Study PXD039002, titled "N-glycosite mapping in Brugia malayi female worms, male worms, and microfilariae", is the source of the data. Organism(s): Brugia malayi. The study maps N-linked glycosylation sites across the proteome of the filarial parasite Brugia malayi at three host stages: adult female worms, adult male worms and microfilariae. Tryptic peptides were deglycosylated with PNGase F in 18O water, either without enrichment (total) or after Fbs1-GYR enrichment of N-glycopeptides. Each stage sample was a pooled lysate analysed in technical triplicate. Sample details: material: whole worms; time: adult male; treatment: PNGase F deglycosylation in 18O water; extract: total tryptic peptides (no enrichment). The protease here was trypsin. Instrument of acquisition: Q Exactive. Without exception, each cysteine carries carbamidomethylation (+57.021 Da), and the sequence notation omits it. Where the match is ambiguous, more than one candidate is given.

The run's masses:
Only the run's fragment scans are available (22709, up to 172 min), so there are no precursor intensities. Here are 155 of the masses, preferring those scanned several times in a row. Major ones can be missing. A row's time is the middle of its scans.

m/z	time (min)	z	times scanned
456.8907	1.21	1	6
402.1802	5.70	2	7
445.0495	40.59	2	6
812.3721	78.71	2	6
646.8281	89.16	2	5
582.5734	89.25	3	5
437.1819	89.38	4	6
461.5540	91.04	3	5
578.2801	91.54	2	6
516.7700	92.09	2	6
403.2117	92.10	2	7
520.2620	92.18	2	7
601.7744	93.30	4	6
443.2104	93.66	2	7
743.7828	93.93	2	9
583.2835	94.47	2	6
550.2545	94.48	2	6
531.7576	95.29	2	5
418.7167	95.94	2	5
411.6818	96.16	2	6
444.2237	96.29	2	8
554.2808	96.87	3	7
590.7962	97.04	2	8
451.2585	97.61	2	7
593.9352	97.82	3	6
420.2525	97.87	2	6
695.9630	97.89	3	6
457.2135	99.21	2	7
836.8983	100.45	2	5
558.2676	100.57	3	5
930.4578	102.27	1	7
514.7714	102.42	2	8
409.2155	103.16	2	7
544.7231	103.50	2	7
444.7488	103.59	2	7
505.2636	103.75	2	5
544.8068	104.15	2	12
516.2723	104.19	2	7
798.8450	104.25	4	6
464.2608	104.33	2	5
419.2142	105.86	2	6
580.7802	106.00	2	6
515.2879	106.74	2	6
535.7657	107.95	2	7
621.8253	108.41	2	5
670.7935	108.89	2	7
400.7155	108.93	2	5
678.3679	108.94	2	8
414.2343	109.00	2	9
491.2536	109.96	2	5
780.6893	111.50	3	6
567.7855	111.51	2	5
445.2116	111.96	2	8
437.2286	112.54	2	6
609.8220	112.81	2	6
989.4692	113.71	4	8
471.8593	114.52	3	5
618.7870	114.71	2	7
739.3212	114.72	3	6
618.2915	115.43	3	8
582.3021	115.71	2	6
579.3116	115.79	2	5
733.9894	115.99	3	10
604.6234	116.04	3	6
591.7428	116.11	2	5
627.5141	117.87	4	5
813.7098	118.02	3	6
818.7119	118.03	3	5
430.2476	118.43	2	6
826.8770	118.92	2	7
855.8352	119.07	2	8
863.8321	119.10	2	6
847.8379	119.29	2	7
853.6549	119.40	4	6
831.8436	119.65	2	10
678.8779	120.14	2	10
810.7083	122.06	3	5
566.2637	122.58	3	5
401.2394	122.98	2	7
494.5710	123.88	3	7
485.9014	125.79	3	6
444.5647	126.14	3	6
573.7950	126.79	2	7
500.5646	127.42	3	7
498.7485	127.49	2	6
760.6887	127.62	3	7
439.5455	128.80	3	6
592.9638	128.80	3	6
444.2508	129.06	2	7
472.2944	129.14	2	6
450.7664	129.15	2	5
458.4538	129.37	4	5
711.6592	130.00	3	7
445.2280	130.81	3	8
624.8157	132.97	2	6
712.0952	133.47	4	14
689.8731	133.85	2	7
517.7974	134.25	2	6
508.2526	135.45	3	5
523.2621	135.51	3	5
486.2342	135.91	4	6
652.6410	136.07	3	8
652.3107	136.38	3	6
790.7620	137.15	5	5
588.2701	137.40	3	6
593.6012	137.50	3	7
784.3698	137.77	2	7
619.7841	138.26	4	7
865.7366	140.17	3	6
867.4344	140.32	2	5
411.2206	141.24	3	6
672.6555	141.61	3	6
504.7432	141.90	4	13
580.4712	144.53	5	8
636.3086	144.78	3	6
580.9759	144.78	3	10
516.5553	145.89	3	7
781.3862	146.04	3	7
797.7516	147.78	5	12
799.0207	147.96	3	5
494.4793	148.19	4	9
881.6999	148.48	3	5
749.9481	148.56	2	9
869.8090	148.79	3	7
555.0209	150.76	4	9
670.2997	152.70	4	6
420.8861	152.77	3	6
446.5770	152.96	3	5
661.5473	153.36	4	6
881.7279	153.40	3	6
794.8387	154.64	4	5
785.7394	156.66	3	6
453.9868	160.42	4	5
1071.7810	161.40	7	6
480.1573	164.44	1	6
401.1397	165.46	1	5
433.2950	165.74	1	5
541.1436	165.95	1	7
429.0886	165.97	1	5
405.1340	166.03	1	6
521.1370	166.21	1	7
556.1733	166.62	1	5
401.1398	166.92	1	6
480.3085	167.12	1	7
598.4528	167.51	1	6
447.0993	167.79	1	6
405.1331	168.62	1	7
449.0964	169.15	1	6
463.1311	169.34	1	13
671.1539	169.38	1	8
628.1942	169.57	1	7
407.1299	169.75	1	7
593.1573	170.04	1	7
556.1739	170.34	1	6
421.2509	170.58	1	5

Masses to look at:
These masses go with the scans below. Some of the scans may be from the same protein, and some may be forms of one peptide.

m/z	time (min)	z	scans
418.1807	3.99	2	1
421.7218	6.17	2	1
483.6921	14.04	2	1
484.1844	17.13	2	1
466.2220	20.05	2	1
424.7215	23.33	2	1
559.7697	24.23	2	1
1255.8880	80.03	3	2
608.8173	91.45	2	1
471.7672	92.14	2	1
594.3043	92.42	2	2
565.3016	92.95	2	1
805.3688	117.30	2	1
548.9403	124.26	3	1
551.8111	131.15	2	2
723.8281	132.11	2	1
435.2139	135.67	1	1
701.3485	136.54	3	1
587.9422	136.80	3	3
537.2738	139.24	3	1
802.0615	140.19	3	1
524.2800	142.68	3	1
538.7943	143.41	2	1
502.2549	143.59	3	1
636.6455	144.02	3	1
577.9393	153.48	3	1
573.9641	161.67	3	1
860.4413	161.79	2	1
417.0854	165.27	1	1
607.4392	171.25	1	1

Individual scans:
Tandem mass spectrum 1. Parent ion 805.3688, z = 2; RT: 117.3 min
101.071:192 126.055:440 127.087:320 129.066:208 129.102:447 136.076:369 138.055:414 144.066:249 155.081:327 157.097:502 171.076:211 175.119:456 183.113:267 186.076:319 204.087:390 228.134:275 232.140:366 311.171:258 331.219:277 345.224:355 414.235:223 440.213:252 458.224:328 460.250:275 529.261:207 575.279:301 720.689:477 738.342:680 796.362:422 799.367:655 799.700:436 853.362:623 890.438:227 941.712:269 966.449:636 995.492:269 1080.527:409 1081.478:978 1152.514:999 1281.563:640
Peptide call: VGATEADLDYDDIGR [confident, 99%]
From: DUF1768 domain-containing protein (Bm9204, A0A4E9F275)
Fragment annotation: 1152.514 = y10, 1081.478 = y9, 738.342 = y6, 1281.563 = y11, 966.449 = y8, 853.362 = y7, 157.097 = b2, 175.119 = y1, 129.102 = a2, 796.362 = p-H2O^2+, 136.076 = Y immonium, 232.140 = y2, 345.224 = y3, 458.224 = b5, 575.279 = y5, 228.134 = b3, 460.250 = y4, 311.171 = b4-H2O, 440.213 = b5-H2O, 129.066 = internal GA, 529.261 = b6, 101.071 = internal GA-CO

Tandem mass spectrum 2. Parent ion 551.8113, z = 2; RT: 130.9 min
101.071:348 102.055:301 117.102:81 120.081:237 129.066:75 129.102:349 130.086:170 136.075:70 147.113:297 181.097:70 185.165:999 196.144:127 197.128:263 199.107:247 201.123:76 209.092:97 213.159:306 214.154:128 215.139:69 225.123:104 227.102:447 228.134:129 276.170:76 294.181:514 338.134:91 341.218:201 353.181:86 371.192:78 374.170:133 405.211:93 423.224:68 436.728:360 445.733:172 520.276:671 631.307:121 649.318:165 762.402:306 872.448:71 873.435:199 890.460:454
Peptide call: LVQLEPEFK [confident, 99%]
From: 1-Cys peroxiredoxin (Q9U5A0)
Fragment annotation: 185.165 = a2, 520.276 = y4, 294.181 = y2, 890.460 = y7, 227.102 = internal EP, 436.728 = y7-H2O^2+, 129.102 = y1-H2O, 101.071 = Q immonium, 762.402 = y6, 213.159 = b2, 102.055 = E immonium, 147.113 = y1, 199.107 = internal EP-CO, 120.081 = F immonium, 341.218 = b3, 873.435 = y7-NH3, 445.733 = y7^2+, 130.086 = y1-NH3, 649.318 = y5, 374.170 = internal PEF, 228.134 = internal VQ, 631.307 = y5-H2O, 209.092 = internal EP-H2O, 405.211 = y3-H2O, 353.181 = internal QLE-H2O, 371.192 = internal QLE, 276.170 = y2-H2O, 872.448 = y7-H2O, 423.224 = y3

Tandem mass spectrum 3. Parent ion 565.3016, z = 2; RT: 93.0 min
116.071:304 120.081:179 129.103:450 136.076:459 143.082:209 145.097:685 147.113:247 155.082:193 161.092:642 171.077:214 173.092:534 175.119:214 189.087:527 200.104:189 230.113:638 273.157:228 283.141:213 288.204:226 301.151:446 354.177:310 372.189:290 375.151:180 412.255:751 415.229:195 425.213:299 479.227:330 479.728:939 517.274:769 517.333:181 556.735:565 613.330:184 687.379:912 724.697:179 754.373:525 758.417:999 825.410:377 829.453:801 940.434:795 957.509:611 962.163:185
Peptide call: TAGAAAGIGGGAQK [confident, 99%]
From: Uncharacterized protein (Bm1_05685, A8NMN1)
Fragment annotation: 758.417 = y9, 687.379 = y8, 829.453 = y10, 517.274 = y6, 145.097 = a2, 230.113 = b3, 957.509 = y12, 173.092 = b2, 129.103 = y1-H2O, 301.151 = b4, 354.177 = b5-H2O, 425.213 = b6-H2O, 372.189 = b5, 147.113 = y1, 273.157 = a4, 283.141 = b4-H2O, 143.082 = internal AA, 415.229 = y10^2+, 155.082 = b2-H2O, 200.104 = internal AQ, 613.330 = b8

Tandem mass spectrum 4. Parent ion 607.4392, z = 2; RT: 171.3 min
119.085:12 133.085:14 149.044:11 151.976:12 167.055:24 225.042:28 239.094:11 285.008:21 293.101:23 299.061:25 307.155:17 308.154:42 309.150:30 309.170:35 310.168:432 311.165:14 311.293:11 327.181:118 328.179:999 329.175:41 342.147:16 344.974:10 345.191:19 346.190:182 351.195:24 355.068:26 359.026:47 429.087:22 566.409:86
Peptide call: none found

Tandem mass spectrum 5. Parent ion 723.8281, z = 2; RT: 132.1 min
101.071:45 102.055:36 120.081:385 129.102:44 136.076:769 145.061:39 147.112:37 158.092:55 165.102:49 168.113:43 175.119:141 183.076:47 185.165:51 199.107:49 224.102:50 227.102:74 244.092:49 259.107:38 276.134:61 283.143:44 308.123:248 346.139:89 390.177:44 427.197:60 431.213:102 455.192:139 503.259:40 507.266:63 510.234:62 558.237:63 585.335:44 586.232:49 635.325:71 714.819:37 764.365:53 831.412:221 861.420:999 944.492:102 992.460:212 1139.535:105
Peptide call: SGYFMPEQGFGAR [confident, 99%]
From: Uncharacterized protein (Bm1_05685, A8NMN1)
Fragment annotation: 861.420 = y8, 136.076 = Y immonium, 120.081 = F immonium, 308.123 = b3, 992.460 = y9, 175.119 = y1, 455.192 = b4, 1139.535 = y10, 431.213 = y8^2+, 227.102 = internal PE, 635.325 = y6, 507.266 = y5, 558.237 = a5, 276.134 = internal FGA, 427.197 = a4, 158.092 = y1-NH3, 764.365 = y7, 199.107 = internal PE-CO, 586.232 = b5, 101.071 = Q immonium, 390.177 = internal QGFG, 145.061 = b2, 714.819 = p-H2O^2+, 102.055 = E immonium

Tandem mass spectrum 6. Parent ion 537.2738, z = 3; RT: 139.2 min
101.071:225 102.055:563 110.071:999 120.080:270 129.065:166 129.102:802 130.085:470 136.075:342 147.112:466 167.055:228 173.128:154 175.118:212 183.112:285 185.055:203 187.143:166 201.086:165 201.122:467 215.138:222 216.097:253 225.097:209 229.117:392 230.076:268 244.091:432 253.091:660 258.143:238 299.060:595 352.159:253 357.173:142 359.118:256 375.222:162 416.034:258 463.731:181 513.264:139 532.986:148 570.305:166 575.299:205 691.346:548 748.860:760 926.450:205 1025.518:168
Peptide call: LDNEIVDHVAEVEK [confident, 99%]
From: PH domain containing protein (A0A8L7T890)
Fragment annotation: 110.071 = H immonium, 129.102 = y1-H2O, 748.860 = y13^2+, 253.091 = internal DH, 102.055 = E immonium, 691.346 = y12^2+, 130.085 = y1-NH3, 201.122 = a2, 147.112 = y1, 244.091 = internal NE, 229.117 = b2, 230.076 = internal DN, 359.118 = internal DNE, 216.097 = internal NE-CO, 352.159 = internal VDH, 258.143 = y2-H2O, 225.097 = internal DH-CO, 926.450 = y8, 575.299 = y5, 463.731 = y8^2+, 1025.518 = y9, 201.086 = internal AE, 375.222 = y3, 357.173 = internal NEI, 513.264 = y9^2+

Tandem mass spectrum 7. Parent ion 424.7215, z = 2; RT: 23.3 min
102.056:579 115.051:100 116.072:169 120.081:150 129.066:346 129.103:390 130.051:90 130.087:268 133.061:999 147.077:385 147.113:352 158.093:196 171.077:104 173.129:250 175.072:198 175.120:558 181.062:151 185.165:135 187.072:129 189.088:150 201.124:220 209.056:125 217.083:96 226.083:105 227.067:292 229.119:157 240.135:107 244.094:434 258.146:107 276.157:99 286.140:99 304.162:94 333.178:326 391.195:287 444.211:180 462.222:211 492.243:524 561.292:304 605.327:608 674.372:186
Peptide call: SSIVEGEK [confident, 99%]
From: Transthyretin-like family protein (Bma-ttr-31, A0A4E9FAF2)
Fragment annotation: 102.056 = E immonium, 129.103 = y1-H2O, 147.077 = a2, 147.113 = y1, 333.178 = y3, 561.292 = y5, 130.087 = y1-NH3, 462.222 = y4, 175.072 = b2, 674.372 = y6, 444.211 = y4-H2O, 258.146 = y2-H2O, 276.157 = y2, 286.140 = internal VEG

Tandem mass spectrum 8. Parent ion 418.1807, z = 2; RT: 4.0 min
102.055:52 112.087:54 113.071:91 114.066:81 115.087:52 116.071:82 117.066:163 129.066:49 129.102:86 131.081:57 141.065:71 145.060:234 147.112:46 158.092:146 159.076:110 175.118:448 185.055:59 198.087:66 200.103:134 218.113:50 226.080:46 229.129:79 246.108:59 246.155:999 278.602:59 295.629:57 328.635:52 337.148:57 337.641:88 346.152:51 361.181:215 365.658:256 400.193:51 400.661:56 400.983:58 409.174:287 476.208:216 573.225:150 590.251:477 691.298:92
Peptide call: SGTNDDAR [confident, 99%]
From: MICOS complex subunit MIC60 (Bma-immt-1, A0A4E9EU79)
Fragment annotation: 246.155 = y2, 590.251 = y5, 175.118 = y1, 409.174 = p-H2O^2+, 365.658 = y7-H2O^2+, 145.060 = b2, 476.208 = y4, 361.181 = y3, 117.066 = a2, 573.225 = y5-NH3, 158.092 = y1-NH3, 159.076 = internal GT, 691.298 = y6, 337.641 = y6-NH3^2+, 229.129 = y2-NH3, 141.065 = internal GT-H2O, 246.108 = b3, 295.629 = y5^2+, 131.081 = internal GT-CO, 337.148 = y6-H2O^2+, 112.087 = R-NH3 immonium, 346.152 = y6^2+, 218.113 = a3

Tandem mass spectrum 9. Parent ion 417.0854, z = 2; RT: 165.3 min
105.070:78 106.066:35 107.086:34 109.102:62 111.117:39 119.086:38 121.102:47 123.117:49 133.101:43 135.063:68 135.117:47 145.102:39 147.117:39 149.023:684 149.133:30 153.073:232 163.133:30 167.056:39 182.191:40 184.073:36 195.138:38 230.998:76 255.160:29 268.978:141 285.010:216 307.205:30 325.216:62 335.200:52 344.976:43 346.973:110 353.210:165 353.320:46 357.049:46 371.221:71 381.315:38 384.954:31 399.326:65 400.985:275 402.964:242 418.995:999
Peptide call: no peptide assigned

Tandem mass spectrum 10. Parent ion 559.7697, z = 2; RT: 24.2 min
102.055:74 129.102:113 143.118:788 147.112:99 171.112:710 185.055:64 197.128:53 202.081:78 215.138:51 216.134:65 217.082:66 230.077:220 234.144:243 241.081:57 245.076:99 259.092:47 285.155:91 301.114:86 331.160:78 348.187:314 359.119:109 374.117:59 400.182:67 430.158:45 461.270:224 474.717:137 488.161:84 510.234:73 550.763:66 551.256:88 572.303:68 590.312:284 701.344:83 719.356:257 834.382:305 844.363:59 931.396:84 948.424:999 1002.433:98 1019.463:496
Peptide call: VANDEELNSK [confident, 99%]
From: Polyadenylate-binding protein (bma-pab-2.2, A0A0K0JX02)
Fragment annotation: 948.424 = y8, 143.118 = a2, 171.112 = b2, 1019.463 = y9, 348.187 = y3, 834.382 = y7, 590.312 = y5, 719.356 = y6, 234.144 = y2, 461.270 = y4, 230.077 = internal ND, 474.717 = y8^2+, 129.102 = y1-H2O, 359.119 = internal NDE, 147.112 = y1, 245.076 = internal DE, 1002.433 = y9-NH3, 285.155 = b3, 551.256 = p-NH3^2+, 301.114 = internal AND, 488.161 = internal NDEE, 931.396 = y8-NH3, 701.344 = y6-H2O, 331.160 = y3-NH3, 202.081 = internal NS, 102.055 = E immonium, 510.234 = y9^2+, 572.303 = y5-H2O, 400.182 = b4, 550.763 = p-H2O^2+, 217.082 = internal DE-CO, 216.134 = y2-H2O, 374.117 = internal DEE, 241.081 = internal EE-H2O, 259.092 = internal EE, 430.158 = internal ANDE

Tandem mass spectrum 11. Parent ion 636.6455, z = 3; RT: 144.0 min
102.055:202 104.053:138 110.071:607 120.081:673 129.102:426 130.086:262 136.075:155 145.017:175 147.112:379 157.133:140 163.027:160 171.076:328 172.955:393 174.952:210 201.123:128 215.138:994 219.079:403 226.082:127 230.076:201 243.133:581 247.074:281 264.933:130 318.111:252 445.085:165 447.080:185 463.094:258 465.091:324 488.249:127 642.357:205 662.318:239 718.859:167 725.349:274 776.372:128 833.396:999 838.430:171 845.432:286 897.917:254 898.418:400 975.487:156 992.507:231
Peptide call: LENDLSNFHIATTSSMK [confident, 99%]
From: proline--tRNA ligase (Bma-pars-1.2, A0A1P6BIZ2)
Fragment annotation: 833.396 = y15^2+, 215.138 = a2, 120.081 = F immonium, 110.071 = H immonium, 243.133 = b2, 129.102 = y1-H2O, 219.079 = internal SM, 898.418 = y16^2+ isotope, 147.112 = y1, 725.349 = y7, 130.086 = y1-NH3, 897.917 = y16^2+, 662.318 = y12^2+, 102.055 = E immonium, 230.076 = internal ND, 838.430 = y8, 718.859 = y13^2+, 975.487 = y9, 104.053 = M immonium, 201.123 = internal LS, 776.372 = y14^2+, 488.249 = y9^2+

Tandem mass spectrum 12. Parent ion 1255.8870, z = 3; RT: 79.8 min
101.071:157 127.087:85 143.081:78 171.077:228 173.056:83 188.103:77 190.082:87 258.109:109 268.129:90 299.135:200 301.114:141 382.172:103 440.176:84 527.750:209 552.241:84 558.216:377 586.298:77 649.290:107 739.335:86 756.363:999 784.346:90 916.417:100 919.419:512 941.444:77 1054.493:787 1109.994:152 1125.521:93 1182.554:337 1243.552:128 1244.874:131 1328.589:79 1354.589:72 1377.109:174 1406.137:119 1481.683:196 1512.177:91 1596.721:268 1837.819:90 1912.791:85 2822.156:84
Peptide call: unassigned

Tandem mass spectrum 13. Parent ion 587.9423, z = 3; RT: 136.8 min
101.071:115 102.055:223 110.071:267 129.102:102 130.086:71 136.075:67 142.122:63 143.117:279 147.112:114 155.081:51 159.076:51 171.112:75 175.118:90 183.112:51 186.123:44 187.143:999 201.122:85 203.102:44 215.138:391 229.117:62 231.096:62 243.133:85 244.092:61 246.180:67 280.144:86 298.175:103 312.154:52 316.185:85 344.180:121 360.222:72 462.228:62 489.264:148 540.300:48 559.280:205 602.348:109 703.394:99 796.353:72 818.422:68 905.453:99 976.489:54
Peptide call: AVTEMHEYELPGTER [probable, 90%]
From: Polyadenylate-binding protein (bma-pab-2.2, A0A0K0JX02)
Fragment annotation: 143.117 = a2, 110.071 = H immonium, 102.055 = E immonium, 559.280 = y5, 175.118 = y1, 280.144 = y5^2+, 171.112 = b2, 796.353 = y13^2+, 136.075 = Y immonium, 462.228 = y4
Apparently also in the isolation window: TITLEVEASDTIENVK, 3+, precursor 587.98. Ions: 147.112 = y1, 215.138 = b2, 246.180 = y2, 316.185 = b3, 360.222 = y3, 489.264 = y4, 602.348 = y5, 703.394 = y6, 818.422 = y7, 905.453 = y8, 976.489 = y9

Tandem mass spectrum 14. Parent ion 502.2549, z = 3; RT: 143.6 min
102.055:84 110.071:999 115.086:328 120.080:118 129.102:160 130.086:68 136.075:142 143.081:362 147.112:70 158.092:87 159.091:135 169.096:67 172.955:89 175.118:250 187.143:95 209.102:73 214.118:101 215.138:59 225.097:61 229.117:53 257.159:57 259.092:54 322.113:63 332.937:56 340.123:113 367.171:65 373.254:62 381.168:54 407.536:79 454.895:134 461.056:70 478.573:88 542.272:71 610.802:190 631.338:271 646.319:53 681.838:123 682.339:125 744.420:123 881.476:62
Peptide call: AAAAHSDHIEEVVR [confident, 99%]
From: MICOS complex subunit MIC60 (Bma-immt-1, A0A4E9EU79)
Fragment annotation: 110.071 = H immonium, 143.081 = b2, 115.086 = a2, 631.338 = y5, 175.118 = y1, 610.802 = y10^2+, 454.895 = y12^3+, 682.339 = y12^2+ isotope, 681.838 = y12^2+, 744.420 = y6, 340.123 = internal HSD, 214.118 = b3, 478.573 = y13^3+, 158.092 = y1-NH3, 102.055 = E immonium, 209.102 = internal AH, 542.272 = y9^2+, 367.171 = internal AAHS, 322.113 = internal HSD-H2O, 373.254 = y3, 881.476 = y7, 225.097 = internal HS, 257.159 = y2-NH3, 259.092 = internal EE, 381.168 = b8^2+, 646.319 = y11^2+, 229.117 = internal EV

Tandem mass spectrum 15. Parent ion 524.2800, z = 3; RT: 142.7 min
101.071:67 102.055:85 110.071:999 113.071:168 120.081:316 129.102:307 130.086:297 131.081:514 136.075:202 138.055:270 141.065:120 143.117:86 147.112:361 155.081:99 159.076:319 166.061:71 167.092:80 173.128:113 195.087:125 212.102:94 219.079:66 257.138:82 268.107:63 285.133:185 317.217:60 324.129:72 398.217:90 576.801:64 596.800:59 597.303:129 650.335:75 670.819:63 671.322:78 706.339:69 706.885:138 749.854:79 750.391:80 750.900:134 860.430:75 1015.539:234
Peptide call: ASLFHPGTEQSVAVK [confident, 99%]
From: Transthyretin-like family protein (Bma-ttr-31, A0A4E9FAF2)
Fragment annotation: 110.071 = H immonium, 131.081 = a2, 147.112 = y1, 159.076 = b2, 120.081 = F immonium, 129.102 = y1-H2O, 130.086 = y1-NH3, 1015.539 = y10, 285.133 = internal FH, 706.885 = y13^2+, 141.065 = b2-H2O, 155.081 = internal PG, 398.217 = internal LFH, 102.055 = E immonium, 257.138 = internal FH-CO, 750.391 = y14^2+, 650.335 = y12^2+, 101.071 = Q immonium, 576.801 = y11^2+, 317.217 = y3

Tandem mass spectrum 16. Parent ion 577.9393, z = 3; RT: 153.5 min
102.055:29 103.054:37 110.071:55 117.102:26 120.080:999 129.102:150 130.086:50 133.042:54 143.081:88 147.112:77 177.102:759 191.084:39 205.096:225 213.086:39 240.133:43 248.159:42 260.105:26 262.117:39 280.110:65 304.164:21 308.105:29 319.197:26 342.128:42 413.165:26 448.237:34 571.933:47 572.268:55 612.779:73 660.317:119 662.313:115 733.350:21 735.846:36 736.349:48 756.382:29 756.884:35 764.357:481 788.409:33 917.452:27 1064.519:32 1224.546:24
Peptide call: GFGFVCFEKPDEATK [confident, 99%]
From: Polyadenylate-binding protein (bma-pab-2.2, A0A0K0JX02)
Fragment annotation: 120.080 = F immonium, 177.102 = a2, 764.357 = y13^2+, 205.096 = b2, 129.102 = y1-H2O, 660.317 = y6, 662.313 = y11^2+, 147.112 = y1, 612.779 = y10^2+, 280.110 = internal CF-CO, 572.268 = p-H2O^3+ isotope, 133.042 = C(cam) immonium, 130.086 = y1-NH3, 736.349 = y12^2+ isotope, 571.933 = p-H2O^3+, 248.159 = y2, 342.128 = internal PDE, 213.086 = internal PD, 262.117 = b3, 735.846 = y12^2+, 448.237 = y4, 788.409 = y7, 1064.519 = y9, 102.055 = E immonium, 308.105 = internal CF, 917.452 = y8, 260.105 = internal VC, 319.197 = y3, 413.165 = internal PDEA, 1224.546 = y10, 304.164 = internal GFV

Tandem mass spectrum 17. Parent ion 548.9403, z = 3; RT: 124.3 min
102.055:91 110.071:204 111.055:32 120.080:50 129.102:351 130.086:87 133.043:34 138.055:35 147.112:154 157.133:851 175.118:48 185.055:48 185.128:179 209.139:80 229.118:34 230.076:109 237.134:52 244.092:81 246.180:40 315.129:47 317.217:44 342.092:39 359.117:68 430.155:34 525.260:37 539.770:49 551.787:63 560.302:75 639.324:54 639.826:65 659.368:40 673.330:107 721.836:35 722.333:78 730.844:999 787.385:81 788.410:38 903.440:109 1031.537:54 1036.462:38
Peptide call: AIDNEAKDEVNEAVK [confident, 99%]
From: pyruvate dehydrogenase (acetyl-transferring) (bma-pdha-1.1, A0A0K0IQJ7)
Fragment annotation: 730.844 = y13^2+, 157.133 = a2, 129.102 = y1-H2O, 185.128 = b2, 147.112 = y1, 230.076 = internal DN, 903.440 = y8, 673.330 = y12^2+, 102.055 = E immonium, 130.086 = y1-NH3, 787.385 = y14^2+, 244.092 = internal NE, 722.333 = y13-NH3^2+, 560.302 = y5, 359.117 = internal DNE, 551.787 = y10^2+, 1031.537 = y9, 315.129 = internal NEA, 317.217 = y3, 659.368 = y6, 246.180 = y2, 788.410 = y7, 525.260 = y14^3+, 721.836 = y13-H2O^2+, 430.155 = internal DNEA, 229.118 = internal ID

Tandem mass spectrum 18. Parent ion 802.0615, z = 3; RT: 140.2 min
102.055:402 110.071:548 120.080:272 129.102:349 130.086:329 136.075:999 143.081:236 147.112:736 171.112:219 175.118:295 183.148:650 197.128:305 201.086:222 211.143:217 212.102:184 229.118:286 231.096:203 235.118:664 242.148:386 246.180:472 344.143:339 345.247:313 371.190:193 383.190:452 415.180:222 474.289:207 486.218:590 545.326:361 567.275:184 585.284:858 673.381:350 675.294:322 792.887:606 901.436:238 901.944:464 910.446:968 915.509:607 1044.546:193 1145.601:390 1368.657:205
Peptide call: AAVEDVPIGDYETELEQAEVVK [confident, 99%]
From: 2-oxoisovalerate dehydrogenase subunit beta, mitochondrial (Bm3652, A0A1U7F0K6)
Fragment annotation: 136.075 = Y immonium, 910.446 = y16^2+, 585.284 = b6, 147.112 = y1, 183.148 = internal PI-CO, 915.509 = y8, 486.218 = b5, 246.180 = y2, 901.944 = y16-H2O^2+ isotope, 383.190 = internal PIGD, 102.055 = E immonium, 1145.601 = y10, 242.148 = b3, 545.326 = y5, 673.381 = y6, 129.102 = y1-H2O, 344.143 = internal VED, 130.086 = y1-NH3, 675.294 = internal PIGDYE, 345.247 = y3, 197.128 = internal VP, 229.118 = internal VE, 901.436 = y16-H2O^2+, 143.081 = b2, 415.180 = internal AVED, 201.086 = internal AE, 171.112 = internal AV, 211.143 = internal PI, 474.289 = y4, 231.096 = internal ET, 371.190 = b4, 1044.546 = y9, 567.275 = b6-H2O

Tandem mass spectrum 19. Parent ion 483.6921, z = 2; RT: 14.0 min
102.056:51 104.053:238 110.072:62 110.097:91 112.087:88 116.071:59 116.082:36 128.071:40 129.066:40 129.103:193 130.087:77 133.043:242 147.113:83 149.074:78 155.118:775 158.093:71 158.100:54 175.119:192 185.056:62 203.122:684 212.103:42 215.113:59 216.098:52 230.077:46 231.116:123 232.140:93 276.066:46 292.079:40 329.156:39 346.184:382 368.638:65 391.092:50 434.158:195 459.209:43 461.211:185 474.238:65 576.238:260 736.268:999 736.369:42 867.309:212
Peptide call: VMCDDNGR [confident, 99%]
From: Polyadenylate-binding protein (bma-pab-2.2, A0A0K0JX02)
Fragment annotation: 736.268 = y6, 203.122 = a2, 346.184 = y3, 576.238 = y5, 133.043 = C(cam) immonium, 104.053 = M immonium, 867.309 = y7, 434.158 = y7^2+, 175.119 = y1, 461.211 = y4, 231.116 = b2, 232.140 = y2, 112.087 = R-NH3 immonium, 158.093 = y1-NH3, 368.638 = y6^2+, 215.113 = y2-NH3, 391.092 = internal CDD, 230.077 = internal DN, 276.066 = internal CD, 292.079 = internal MC, 329.156 = y3-NH3

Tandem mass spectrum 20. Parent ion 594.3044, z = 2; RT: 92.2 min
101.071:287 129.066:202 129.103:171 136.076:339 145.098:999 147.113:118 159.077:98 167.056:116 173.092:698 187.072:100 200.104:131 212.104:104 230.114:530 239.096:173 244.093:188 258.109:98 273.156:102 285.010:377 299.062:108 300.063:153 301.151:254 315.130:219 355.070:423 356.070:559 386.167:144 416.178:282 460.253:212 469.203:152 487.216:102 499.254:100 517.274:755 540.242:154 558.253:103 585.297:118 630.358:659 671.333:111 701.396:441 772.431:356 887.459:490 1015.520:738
Peptide call: TAGADAAIGGGAQK [confident, 99%]
From: Uncharacterized protein (Bm1_05685, A8NMN1)
Fragment annotation: 145.098 = a2, 517.274 = y6, 1015.520 = y12, 173.092 = b2, 630.358 = y7, 230.114 = b3, 887.459 = y10, 701.396 = y8, 772.431 = y9, 101.071 = Q immonium, 416.178 = b5, 301.151 = b4, 315.130 = internal AGAD, 460.253 = y5, 129.066 = internal AG, 244.093 = internal GAD, 129.103 = y1-H2O, 540.242 = b7-H2O, 469.203 = b6-H2O, 200.104 = internal AQ, 147.113 = y1, 585.297 = p-H2O^2+, 671.333 = b8, 212.104 = b3-H2O, 558.253 = b7, 273.156 = a4, 487.216 = b6, 187.072 = internal AD, 499.254 = y12-H2O^2+, 159.077 = internal AD-CO, 258.109 = internal ADA

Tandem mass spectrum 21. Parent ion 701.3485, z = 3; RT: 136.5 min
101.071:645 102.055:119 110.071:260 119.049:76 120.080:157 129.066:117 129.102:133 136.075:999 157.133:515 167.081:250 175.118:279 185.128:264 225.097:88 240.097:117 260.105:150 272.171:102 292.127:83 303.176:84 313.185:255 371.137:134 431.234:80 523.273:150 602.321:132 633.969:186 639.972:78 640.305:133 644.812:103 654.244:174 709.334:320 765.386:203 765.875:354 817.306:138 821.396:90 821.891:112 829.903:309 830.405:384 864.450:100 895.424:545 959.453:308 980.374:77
Peptide call: ALQMQIEQDRLESEQQR [confident, 99%]
From: Uncharacterized protein (Bm8094, A0A4E9F1H1)
Fragment annotation: 101.071 = Q immonium, 895.424 = y14^2+, 157.133 = a2, 830.405 = y13^2+ isotope, 765.875 = y12^2+, 709.334 = y11^2+, 829.903 = y13^2+, 959.453 = y15^2+, 175.118 = y1, 185.128 = b2, 313.185 = b3, 260.105 = internal QM, 523.273 = y8^2+, 640.305 = y15^3+ isotope, 102.055 = E immonium, 821.891 = y13-NH3^2+ isotope, 644.812 = y10^2+, 821.396 = y13-NH3^2+, 303.176 = y2, 431.234 = y3, 639.972 = y15^3+
Apparently also in the isolation window: HSEANDYYQQVYGLEQR, 3+, precursor 700.65. Ions: 225.097 = b2, 602.321 = y5, 654.244 = b6, 765.386 = y6, 817.306 = b7, 864.450 = y7, 980.374 = b8

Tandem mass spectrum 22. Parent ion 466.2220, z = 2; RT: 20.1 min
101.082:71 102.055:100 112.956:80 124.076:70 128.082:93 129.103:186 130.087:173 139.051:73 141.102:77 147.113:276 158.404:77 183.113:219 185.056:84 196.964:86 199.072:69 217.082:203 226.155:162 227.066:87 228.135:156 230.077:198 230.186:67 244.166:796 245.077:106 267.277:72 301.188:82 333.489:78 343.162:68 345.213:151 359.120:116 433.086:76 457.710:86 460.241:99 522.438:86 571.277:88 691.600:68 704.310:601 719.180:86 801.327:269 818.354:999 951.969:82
Peptide call: INDEDTPK [confident, 99%]
From: Small ubiquitin-related modifier (bma-smo-1, A0A1P6BLT8)
Fragment annotation: 818.354 = y7, 244.166 = y2, 704.310 = y6, 147.113 = y1, 801.327 = y7-NH3, 217.082 = internal DT, 230.077 = internal ND, 129.103 = y1-H2O, 130.087 = y1-NH3, 226.155 = y2-H2O, 228.135 = b2, 345.213 = y3, 359.120 = internal NDE, 245.077 = internal DE, 102.055 = E immonium, 460.241 = y4, 571.277 = y5-H2O, 227.066 = internal DE-H2O, 457.710 = p-NH3^2+, 199.072 = internal DT-H2O, 343.162 = b3

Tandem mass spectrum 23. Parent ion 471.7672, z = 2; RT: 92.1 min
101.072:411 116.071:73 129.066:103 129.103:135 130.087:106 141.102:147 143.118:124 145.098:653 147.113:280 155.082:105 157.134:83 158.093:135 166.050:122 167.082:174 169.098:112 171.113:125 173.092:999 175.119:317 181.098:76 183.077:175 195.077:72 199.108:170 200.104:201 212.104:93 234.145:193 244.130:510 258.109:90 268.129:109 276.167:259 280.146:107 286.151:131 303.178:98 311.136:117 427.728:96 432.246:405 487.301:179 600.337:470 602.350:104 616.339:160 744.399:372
Peptide call: TAAVPAPTSK [confident, 99%]
From: MICOS complex subunit MIC60 (Bma-immt-1, A0A4E9EU79)
Fragment annotation: 173.092 = b2, 145.098 = a2, 244.130 = b3, 600.337 = y6, 432.246 = y4, 147.113 = y1, 234.145 = y2, 199.108 = internal PT, 141.102 = internal PA-CO, 129.103 = y1-H2O, 171.113 = internal AV, 143.118 = internal AV-CO, 169.098 = internal PA, 130.087 = y1-NH3, 155.082 = b2-H2O, 181.098 = internal PT-H2O

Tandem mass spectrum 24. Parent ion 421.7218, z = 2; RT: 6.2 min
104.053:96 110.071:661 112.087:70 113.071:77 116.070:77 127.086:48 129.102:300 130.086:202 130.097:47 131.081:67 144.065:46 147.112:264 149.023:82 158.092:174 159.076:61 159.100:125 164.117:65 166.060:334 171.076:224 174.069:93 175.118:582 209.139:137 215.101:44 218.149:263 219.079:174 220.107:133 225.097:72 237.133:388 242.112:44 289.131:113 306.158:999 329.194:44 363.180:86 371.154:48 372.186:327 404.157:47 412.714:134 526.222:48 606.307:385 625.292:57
Peptide call: VHSATEAK [confident, 99%]
From: MICOS complex subunit MIC60 (Bma-immt-1, A0A4E9EU79)
Fragment annotation: 306.158 = b3-H2O, 110.071 = H immonium, 237.133 = b2, 606.307 = y6, 372.186 = y7^2+, 129.102 = y1-H2O, 147.112 = y1, 218.149 = y2, 130.086 = y1-NH3, 209.139 = a2, 412.714 = p-H2O^2+, 363.180 = y7-H2O^2+, 225.097 = internal HS, 131.081 = internal SA-CO, 159.076 = internal SA, 625.292 = b6

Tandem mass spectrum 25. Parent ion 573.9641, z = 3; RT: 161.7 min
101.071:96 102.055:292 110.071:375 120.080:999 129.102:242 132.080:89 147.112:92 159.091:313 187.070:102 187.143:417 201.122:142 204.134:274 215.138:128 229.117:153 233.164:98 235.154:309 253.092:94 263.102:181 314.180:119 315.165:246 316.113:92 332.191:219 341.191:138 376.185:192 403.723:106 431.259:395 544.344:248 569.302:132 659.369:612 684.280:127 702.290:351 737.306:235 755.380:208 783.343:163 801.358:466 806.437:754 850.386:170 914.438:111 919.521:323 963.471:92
Peptide call: TLGDGEEVLFDIVQGK [confident, 99%]
From: Bm4155 (Bm4155, A0A0H5RZM6)
Fragment annotation: 120.080 = F immonium, 806.437 = y7, 659.369 = y6, 801.358 = b8, 187.143 = a2, 431.259 = y4, 702.290 = b7, 919.521 = y8, 102.055 = E immonium, 204.134 = y2, 544.344 = y5, 315.165 = y3-NH3, 129.102 = y1-H2O, 332.191 = y3, 376.185 = internal LFD, 263.102 = internal FD, 783.343 = b8-H2O, 229.117 = internal EV, 201.122 = internal EV-CO, 215.138 = b2, 684.280 = b7-H2O, 314.180 = y3-H2O, 914.438 = b9, 403.723 = y7^2+, 187.070 = internal GE, 101.071 = Q immonium, 147.112 = y1, 316.113 = internal GEE

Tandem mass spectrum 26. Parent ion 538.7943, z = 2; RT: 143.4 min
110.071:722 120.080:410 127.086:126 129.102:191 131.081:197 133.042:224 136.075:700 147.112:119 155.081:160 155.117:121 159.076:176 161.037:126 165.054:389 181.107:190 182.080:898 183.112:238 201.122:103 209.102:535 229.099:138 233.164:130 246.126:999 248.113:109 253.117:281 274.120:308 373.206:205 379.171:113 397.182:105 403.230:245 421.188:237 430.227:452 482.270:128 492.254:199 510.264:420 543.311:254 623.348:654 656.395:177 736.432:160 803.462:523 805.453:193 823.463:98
Peptide call: CLFIIGPEK [confident, 98%]
From: 1-Cys peroxiredoxin (Q9U5A0)
Fragment annotation: 246.126 = a2, 803.462 = y7, 430.227 = y4, 120.080 = F immonium, 274.120 = b2, 543.311 = y5, 421.188 = b3, 133.042 = a1, 373.206 = y3, 129.102 = y1-H2O, 656.395 = y6, 147.112 = y1
Apparently also in the isolation window: HATSLLLSAY, 2+, precursor 538.29. Ions: 182.080 = y1, 209.102 = b2, 253.117 = y2, 397.182 = b4, 510.264 = b5, 623.348 = b6, 736.432 = b7, 823.463 = b8

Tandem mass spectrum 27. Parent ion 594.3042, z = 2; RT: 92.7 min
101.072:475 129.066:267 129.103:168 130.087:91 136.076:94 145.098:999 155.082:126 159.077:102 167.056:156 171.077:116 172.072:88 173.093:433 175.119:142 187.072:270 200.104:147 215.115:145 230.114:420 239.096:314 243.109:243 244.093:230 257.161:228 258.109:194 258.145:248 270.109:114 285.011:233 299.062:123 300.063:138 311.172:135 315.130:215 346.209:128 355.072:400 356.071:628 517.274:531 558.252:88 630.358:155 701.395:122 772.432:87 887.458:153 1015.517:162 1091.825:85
Same precursor as scan 20. The peaks in common include that scan's b3, b7, y6, y7, y8, y9, y10 and y12.
Peptide call: TAGADAAIGGGAQK [confident, 99%]
From: Uncharacterized protein (Bm1_05685, A8NMN1)
Fragment annotation: 145.098 = a2, 517.274 = y6, 101.072 = Q immonium, 173.093 = b2, 230.114 = b3, 187.072 = internal AD, 129.066 = internal AG, 258.145 = y2-NH3, 243.109 = internal GGGA, 244.093 = internal GAD, 257.161 = y2-H2O, 315.130 = internal AGAD, 258.109 = internal ADA, 129.103 = y1-H2O, 1015.517 = y12, 630.358 = y7, 887.458 = y10, 200.104 = internal AQ, 346.209 = y3, 155.082 = b2-H2O, 701.395 = y8, 159.077 = internal AD-CO, 130.087 = y1-NH3, 172.072 = internal GGG, 558.252 = b7, 772.432 = y9

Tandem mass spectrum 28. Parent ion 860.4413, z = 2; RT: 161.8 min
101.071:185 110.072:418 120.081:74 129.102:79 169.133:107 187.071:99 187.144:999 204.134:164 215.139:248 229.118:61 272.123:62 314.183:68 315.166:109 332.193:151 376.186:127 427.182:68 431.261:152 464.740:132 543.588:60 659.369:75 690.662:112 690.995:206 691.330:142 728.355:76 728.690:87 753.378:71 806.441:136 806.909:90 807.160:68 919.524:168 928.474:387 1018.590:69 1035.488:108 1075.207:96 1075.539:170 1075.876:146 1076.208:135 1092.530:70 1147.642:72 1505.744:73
The same neutral mass as scan 25, at another charge and at about the same time. Shared peaks include scan 25's b2, y2, y3, y4, y6, y7 and y8.
Peptide call: TLGDGEEVLFDIVQGK [confident, 99%]
From: Bm4155 (Bm4155, A0A0H5RZM6)
Fragment annotation: 187.144 = a2, 215.139 = b2, 101.071 = Q immonium, 919.524 = y8, 204.134 = y2, 431.261 = y4, 332.193 = y3, 806.441 = y7, 376.186 = internal LFD, 315.166 = y3-NH3, 187.071 = internal GE, 129.102 = y1-H2O, 659.369 = y6, 120.081 = F immonium, 1505.744 = y14, 1147.642 = y10, 753.378 = y14^2+, 1018.590 = y9, 314.183 = y3-H2O, 229.118 = internal EV

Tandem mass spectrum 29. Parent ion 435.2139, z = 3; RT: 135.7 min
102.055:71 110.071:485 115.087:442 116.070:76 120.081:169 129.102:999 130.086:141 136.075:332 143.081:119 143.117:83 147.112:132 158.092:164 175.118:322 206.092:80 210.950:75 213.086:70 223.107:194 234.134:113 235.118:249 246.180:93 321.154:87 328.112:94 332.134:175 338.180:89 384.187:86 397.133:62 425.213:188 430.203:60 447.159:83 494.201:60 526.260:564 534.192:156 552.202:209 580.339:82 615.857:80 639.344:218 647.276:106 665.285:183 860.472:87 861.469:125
Peptide call: HPDDSIITSYR [confident, 99%]
From: pyruvate dehydrogenase (acetyl-transferring) (bma-pdha-1.1, A0A0K0IQJ7)
Fragment annotation: 526.260 = y4, 110.071 = H immonium, 136.075 = Y immonium, 175.118 = y1, 235.118 = b2, 639.344 = y5, 552.202 = b5, 425.213 = y3, 665.285 = b6, 332.134 = b3-H2O, 158.092 = y1-NH3, 534.192 = b5-H2O, 647.276 = b6-H2O, 328.112 = internal PDD, 338.180 = y2, 321.154 = y2-NH3, 447.159 = b4-H2O, 213.086 = internal PD

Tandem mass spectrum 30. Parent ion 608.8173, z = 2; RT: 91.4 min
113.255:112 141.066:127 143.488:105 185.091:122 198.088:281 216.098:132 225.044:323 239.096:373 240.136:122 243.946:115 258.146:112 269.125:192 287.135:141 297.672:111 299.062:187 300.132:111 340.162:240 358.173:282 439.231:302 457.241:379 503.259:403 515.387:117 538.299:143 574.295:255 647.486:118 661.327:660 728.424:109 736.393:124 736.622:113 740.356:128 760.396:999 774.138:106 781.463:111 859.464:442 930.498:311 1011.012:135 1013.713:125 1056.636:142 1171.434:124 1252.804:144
Peptide call: GGTAAVVSAGGGGQK [confident, 99%]
From: Uncharacterized protein (Bm1_05685, A8NMN1)
Fragment annotation: 760.396 = y9, 661.327 = y8, 859.464 = y10, 503.259 = y6, 457.241 = b6, 930.498 = y11, 439.231 = b6-H2O, 358.173 = b5, 198.088 = b3-H2O, 574.295 = y7, 340.162 = b5-H2O, 269.125 = b4-H2O, 538.299 = b7-H2O, 287.135 = b4, 216.098 = b3, 258.146 = y2-NH3, 300.132 = internal GGGQ

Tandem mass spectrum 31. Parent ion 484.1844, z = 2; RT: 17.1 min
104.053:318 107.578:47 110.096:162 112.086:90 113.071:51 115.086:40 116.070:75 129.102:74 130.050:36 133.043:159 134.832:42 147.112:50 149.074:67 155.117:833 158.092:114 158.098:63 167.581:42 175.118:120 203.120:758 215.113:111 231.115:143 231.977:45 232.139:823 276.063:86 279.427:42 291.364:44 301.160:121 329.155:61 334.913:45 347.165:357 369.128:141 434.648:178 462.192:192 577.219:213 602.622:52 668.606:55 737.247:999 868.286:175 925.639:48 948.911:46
Relative to scan 19, this peptide measures about 0.98 Da heavier. Recurring here: that scan's b2, y1 and y2. Moved by the same mass, divided by the ion's charge: scan 19's y3 to 347.165, y4 to 462.192, y5 to 577.219, y6 to 737.247, y6^2+ to 369.128.
Peptide call: VMCDDN(+0.98)GR [confident, 99%]
From: Polyadenylate-binding protein (bma-pab-2.2, A0A0K0JX02)
Fragment annotation: 737.247 = y6, 232.139 = y2, 203.120 = a2, 347.165 = y3, 104.053 = M immonium, 577.219 = y5, 462.192 = y4, 434.648 = y7^2+, 868.286 = y7, 133.043 = C(cam) immonium, 231.115 = b2, 369.128 = y6^2+, 175.118 = y1, 158.092 = y1-NH3, 215.113 = y2-NH3, 112.086 = R-NH3 immonium, 276.063 = internal CD, 329.155 = y3-H2O

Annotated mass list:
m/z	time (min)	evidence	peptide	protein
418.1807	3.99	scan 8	SGTNDDAR	Bma-immt-1
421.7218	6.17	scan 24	VHSATEAK	Bma-immt-1
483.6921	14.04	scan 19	VMCDDNGR	bma-pab-2.2
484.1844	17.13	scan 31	VMCDDN(+0.98)GR	bma-pab-2.2
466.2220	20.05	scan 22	INDEDTPK	bma-smo-1
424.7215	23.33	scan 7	SSIVEGEK	Bma-ttr-31
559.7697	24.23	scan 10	VANDEELNSK	bma-pab-2.2
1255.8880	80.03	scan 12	unknown	-
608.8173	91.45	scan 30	GGTAAVVSAGGGGQK	Uncharacterized protein (A8NMN1)
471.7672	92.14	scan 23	TAAVPAPTSK	Bma-immt-1
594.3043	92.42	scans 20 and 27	TAGADAAIGGGAQK	Uncharacterized protein (A8NMN1)
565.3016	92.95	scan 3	TAGAAAGIGGGAQK	Uncharacterized protein (A8NMN1)
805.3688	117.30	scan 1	VGATEADLDYDDIGR	DUF1768 domain-containing protein (A0A4E9F275)
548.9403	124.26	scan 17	AIDNEAKDEVNEAVK	bma-pdha-1.1
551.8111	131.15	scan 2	LVQLEPEFK	1-Cys peroxiredoxin (Q9U5A0)
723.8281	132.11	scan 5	SGYFMPEQGFGAR	Uncharacterized protein (A8NMN1)
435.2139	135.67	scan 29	HPDDSIITSYR	bma-pdha-1.1
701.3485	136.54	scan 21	ALQMQIEQDRLESEQQR	Uncharacterized protein (A0A4E9F1H1)
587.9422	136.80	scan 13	AVTEMHEYELPGTER	bma-pab-2.2
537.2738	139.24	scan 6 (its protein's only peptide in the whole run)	LDNEIVDHVAEVEK	PH domain containing protein (A0A8L7T890) (rests on one peptide)
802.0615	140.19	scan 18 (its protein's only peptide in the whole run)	AAVEDVPIGDYETELEQAEVVK	2-oxoisovalerate dehydrogenase subunit beta, mitochondrial (A0A1U7F0K6) (rests on one peptide)
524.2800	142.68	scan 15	ASLFHPGTEQSVAVK	Bma-ttr-31
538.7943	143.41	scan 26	CLFIIGPEK	1-Cys peroxiredoxin (Q9U5A0)
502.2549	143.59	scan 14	AAAAHSDHIEEVVR	Bma-immt-1
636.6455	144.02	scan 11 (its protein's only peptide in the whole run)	LENDLSNFHIATTSSMK	Bma-pars-1.2 (rests on one peptide)
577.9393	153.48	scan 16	GFGFVCFEKPDEATK	bma-pab-2.2
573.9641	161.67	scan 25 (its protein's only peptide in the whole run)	TLGDGEEVLFDIVQGK	Bm4155 (A0A0H5RZM6) (rests on one peptide)
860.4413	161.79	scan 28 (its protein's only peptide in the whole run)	TLGDGEEVLFDIVQGK	Bm4155 (A0A0H5RZM6) (rests on one peptide)
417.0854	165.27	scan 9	unknown	-
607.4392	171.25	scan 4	unknown	-

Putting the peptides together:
- Scans 2 and 26: 2 peptides of 1-Cys peroxiredoxin (Q9U5A0). These scans cover residues 56-64 and 143-151 of its 235 residues.
- Scans 3, 5, 20, 27 and 30: 4 peptides of Uncharacterized protein (Bm1_05685, A8NMN1). These scans cover residues 93-120, 338-351 and 371-384 of its 818 residues.
- Scans 7 and 15: 2 peptides of Transthyretin-like family protein (Bma-ttr-31, A0A4E9FAF2). These scans cover residues 24-38 and 117-124 of its 149 residues.
- Scans 8, 14, 23 and 24: 4 peptides of MICOS complex subunit MIC60 (Bma-immt-1, A0A4E9EU79). These scans cover residues 128-137, 174-181, 412-425 and 501-508 of its 675 residues.
- Scans 10, 13, 16, 19 and 31: 4 peptides of Polyadenylate-binding protein (bma-pab-2.2, A0A0K0JX02). These scans cover residues 137-146, 255-269, 335-342 and 345-359 of its 651 residues.
- Scans 17 and 29: 2 peptides of pyruvate dehydrogenase (acetyl-transferring) (bma-pdha-1.1, A0A0K0IQJ7). These scans cover residues 105-115 and 334-348 of its 397 residues.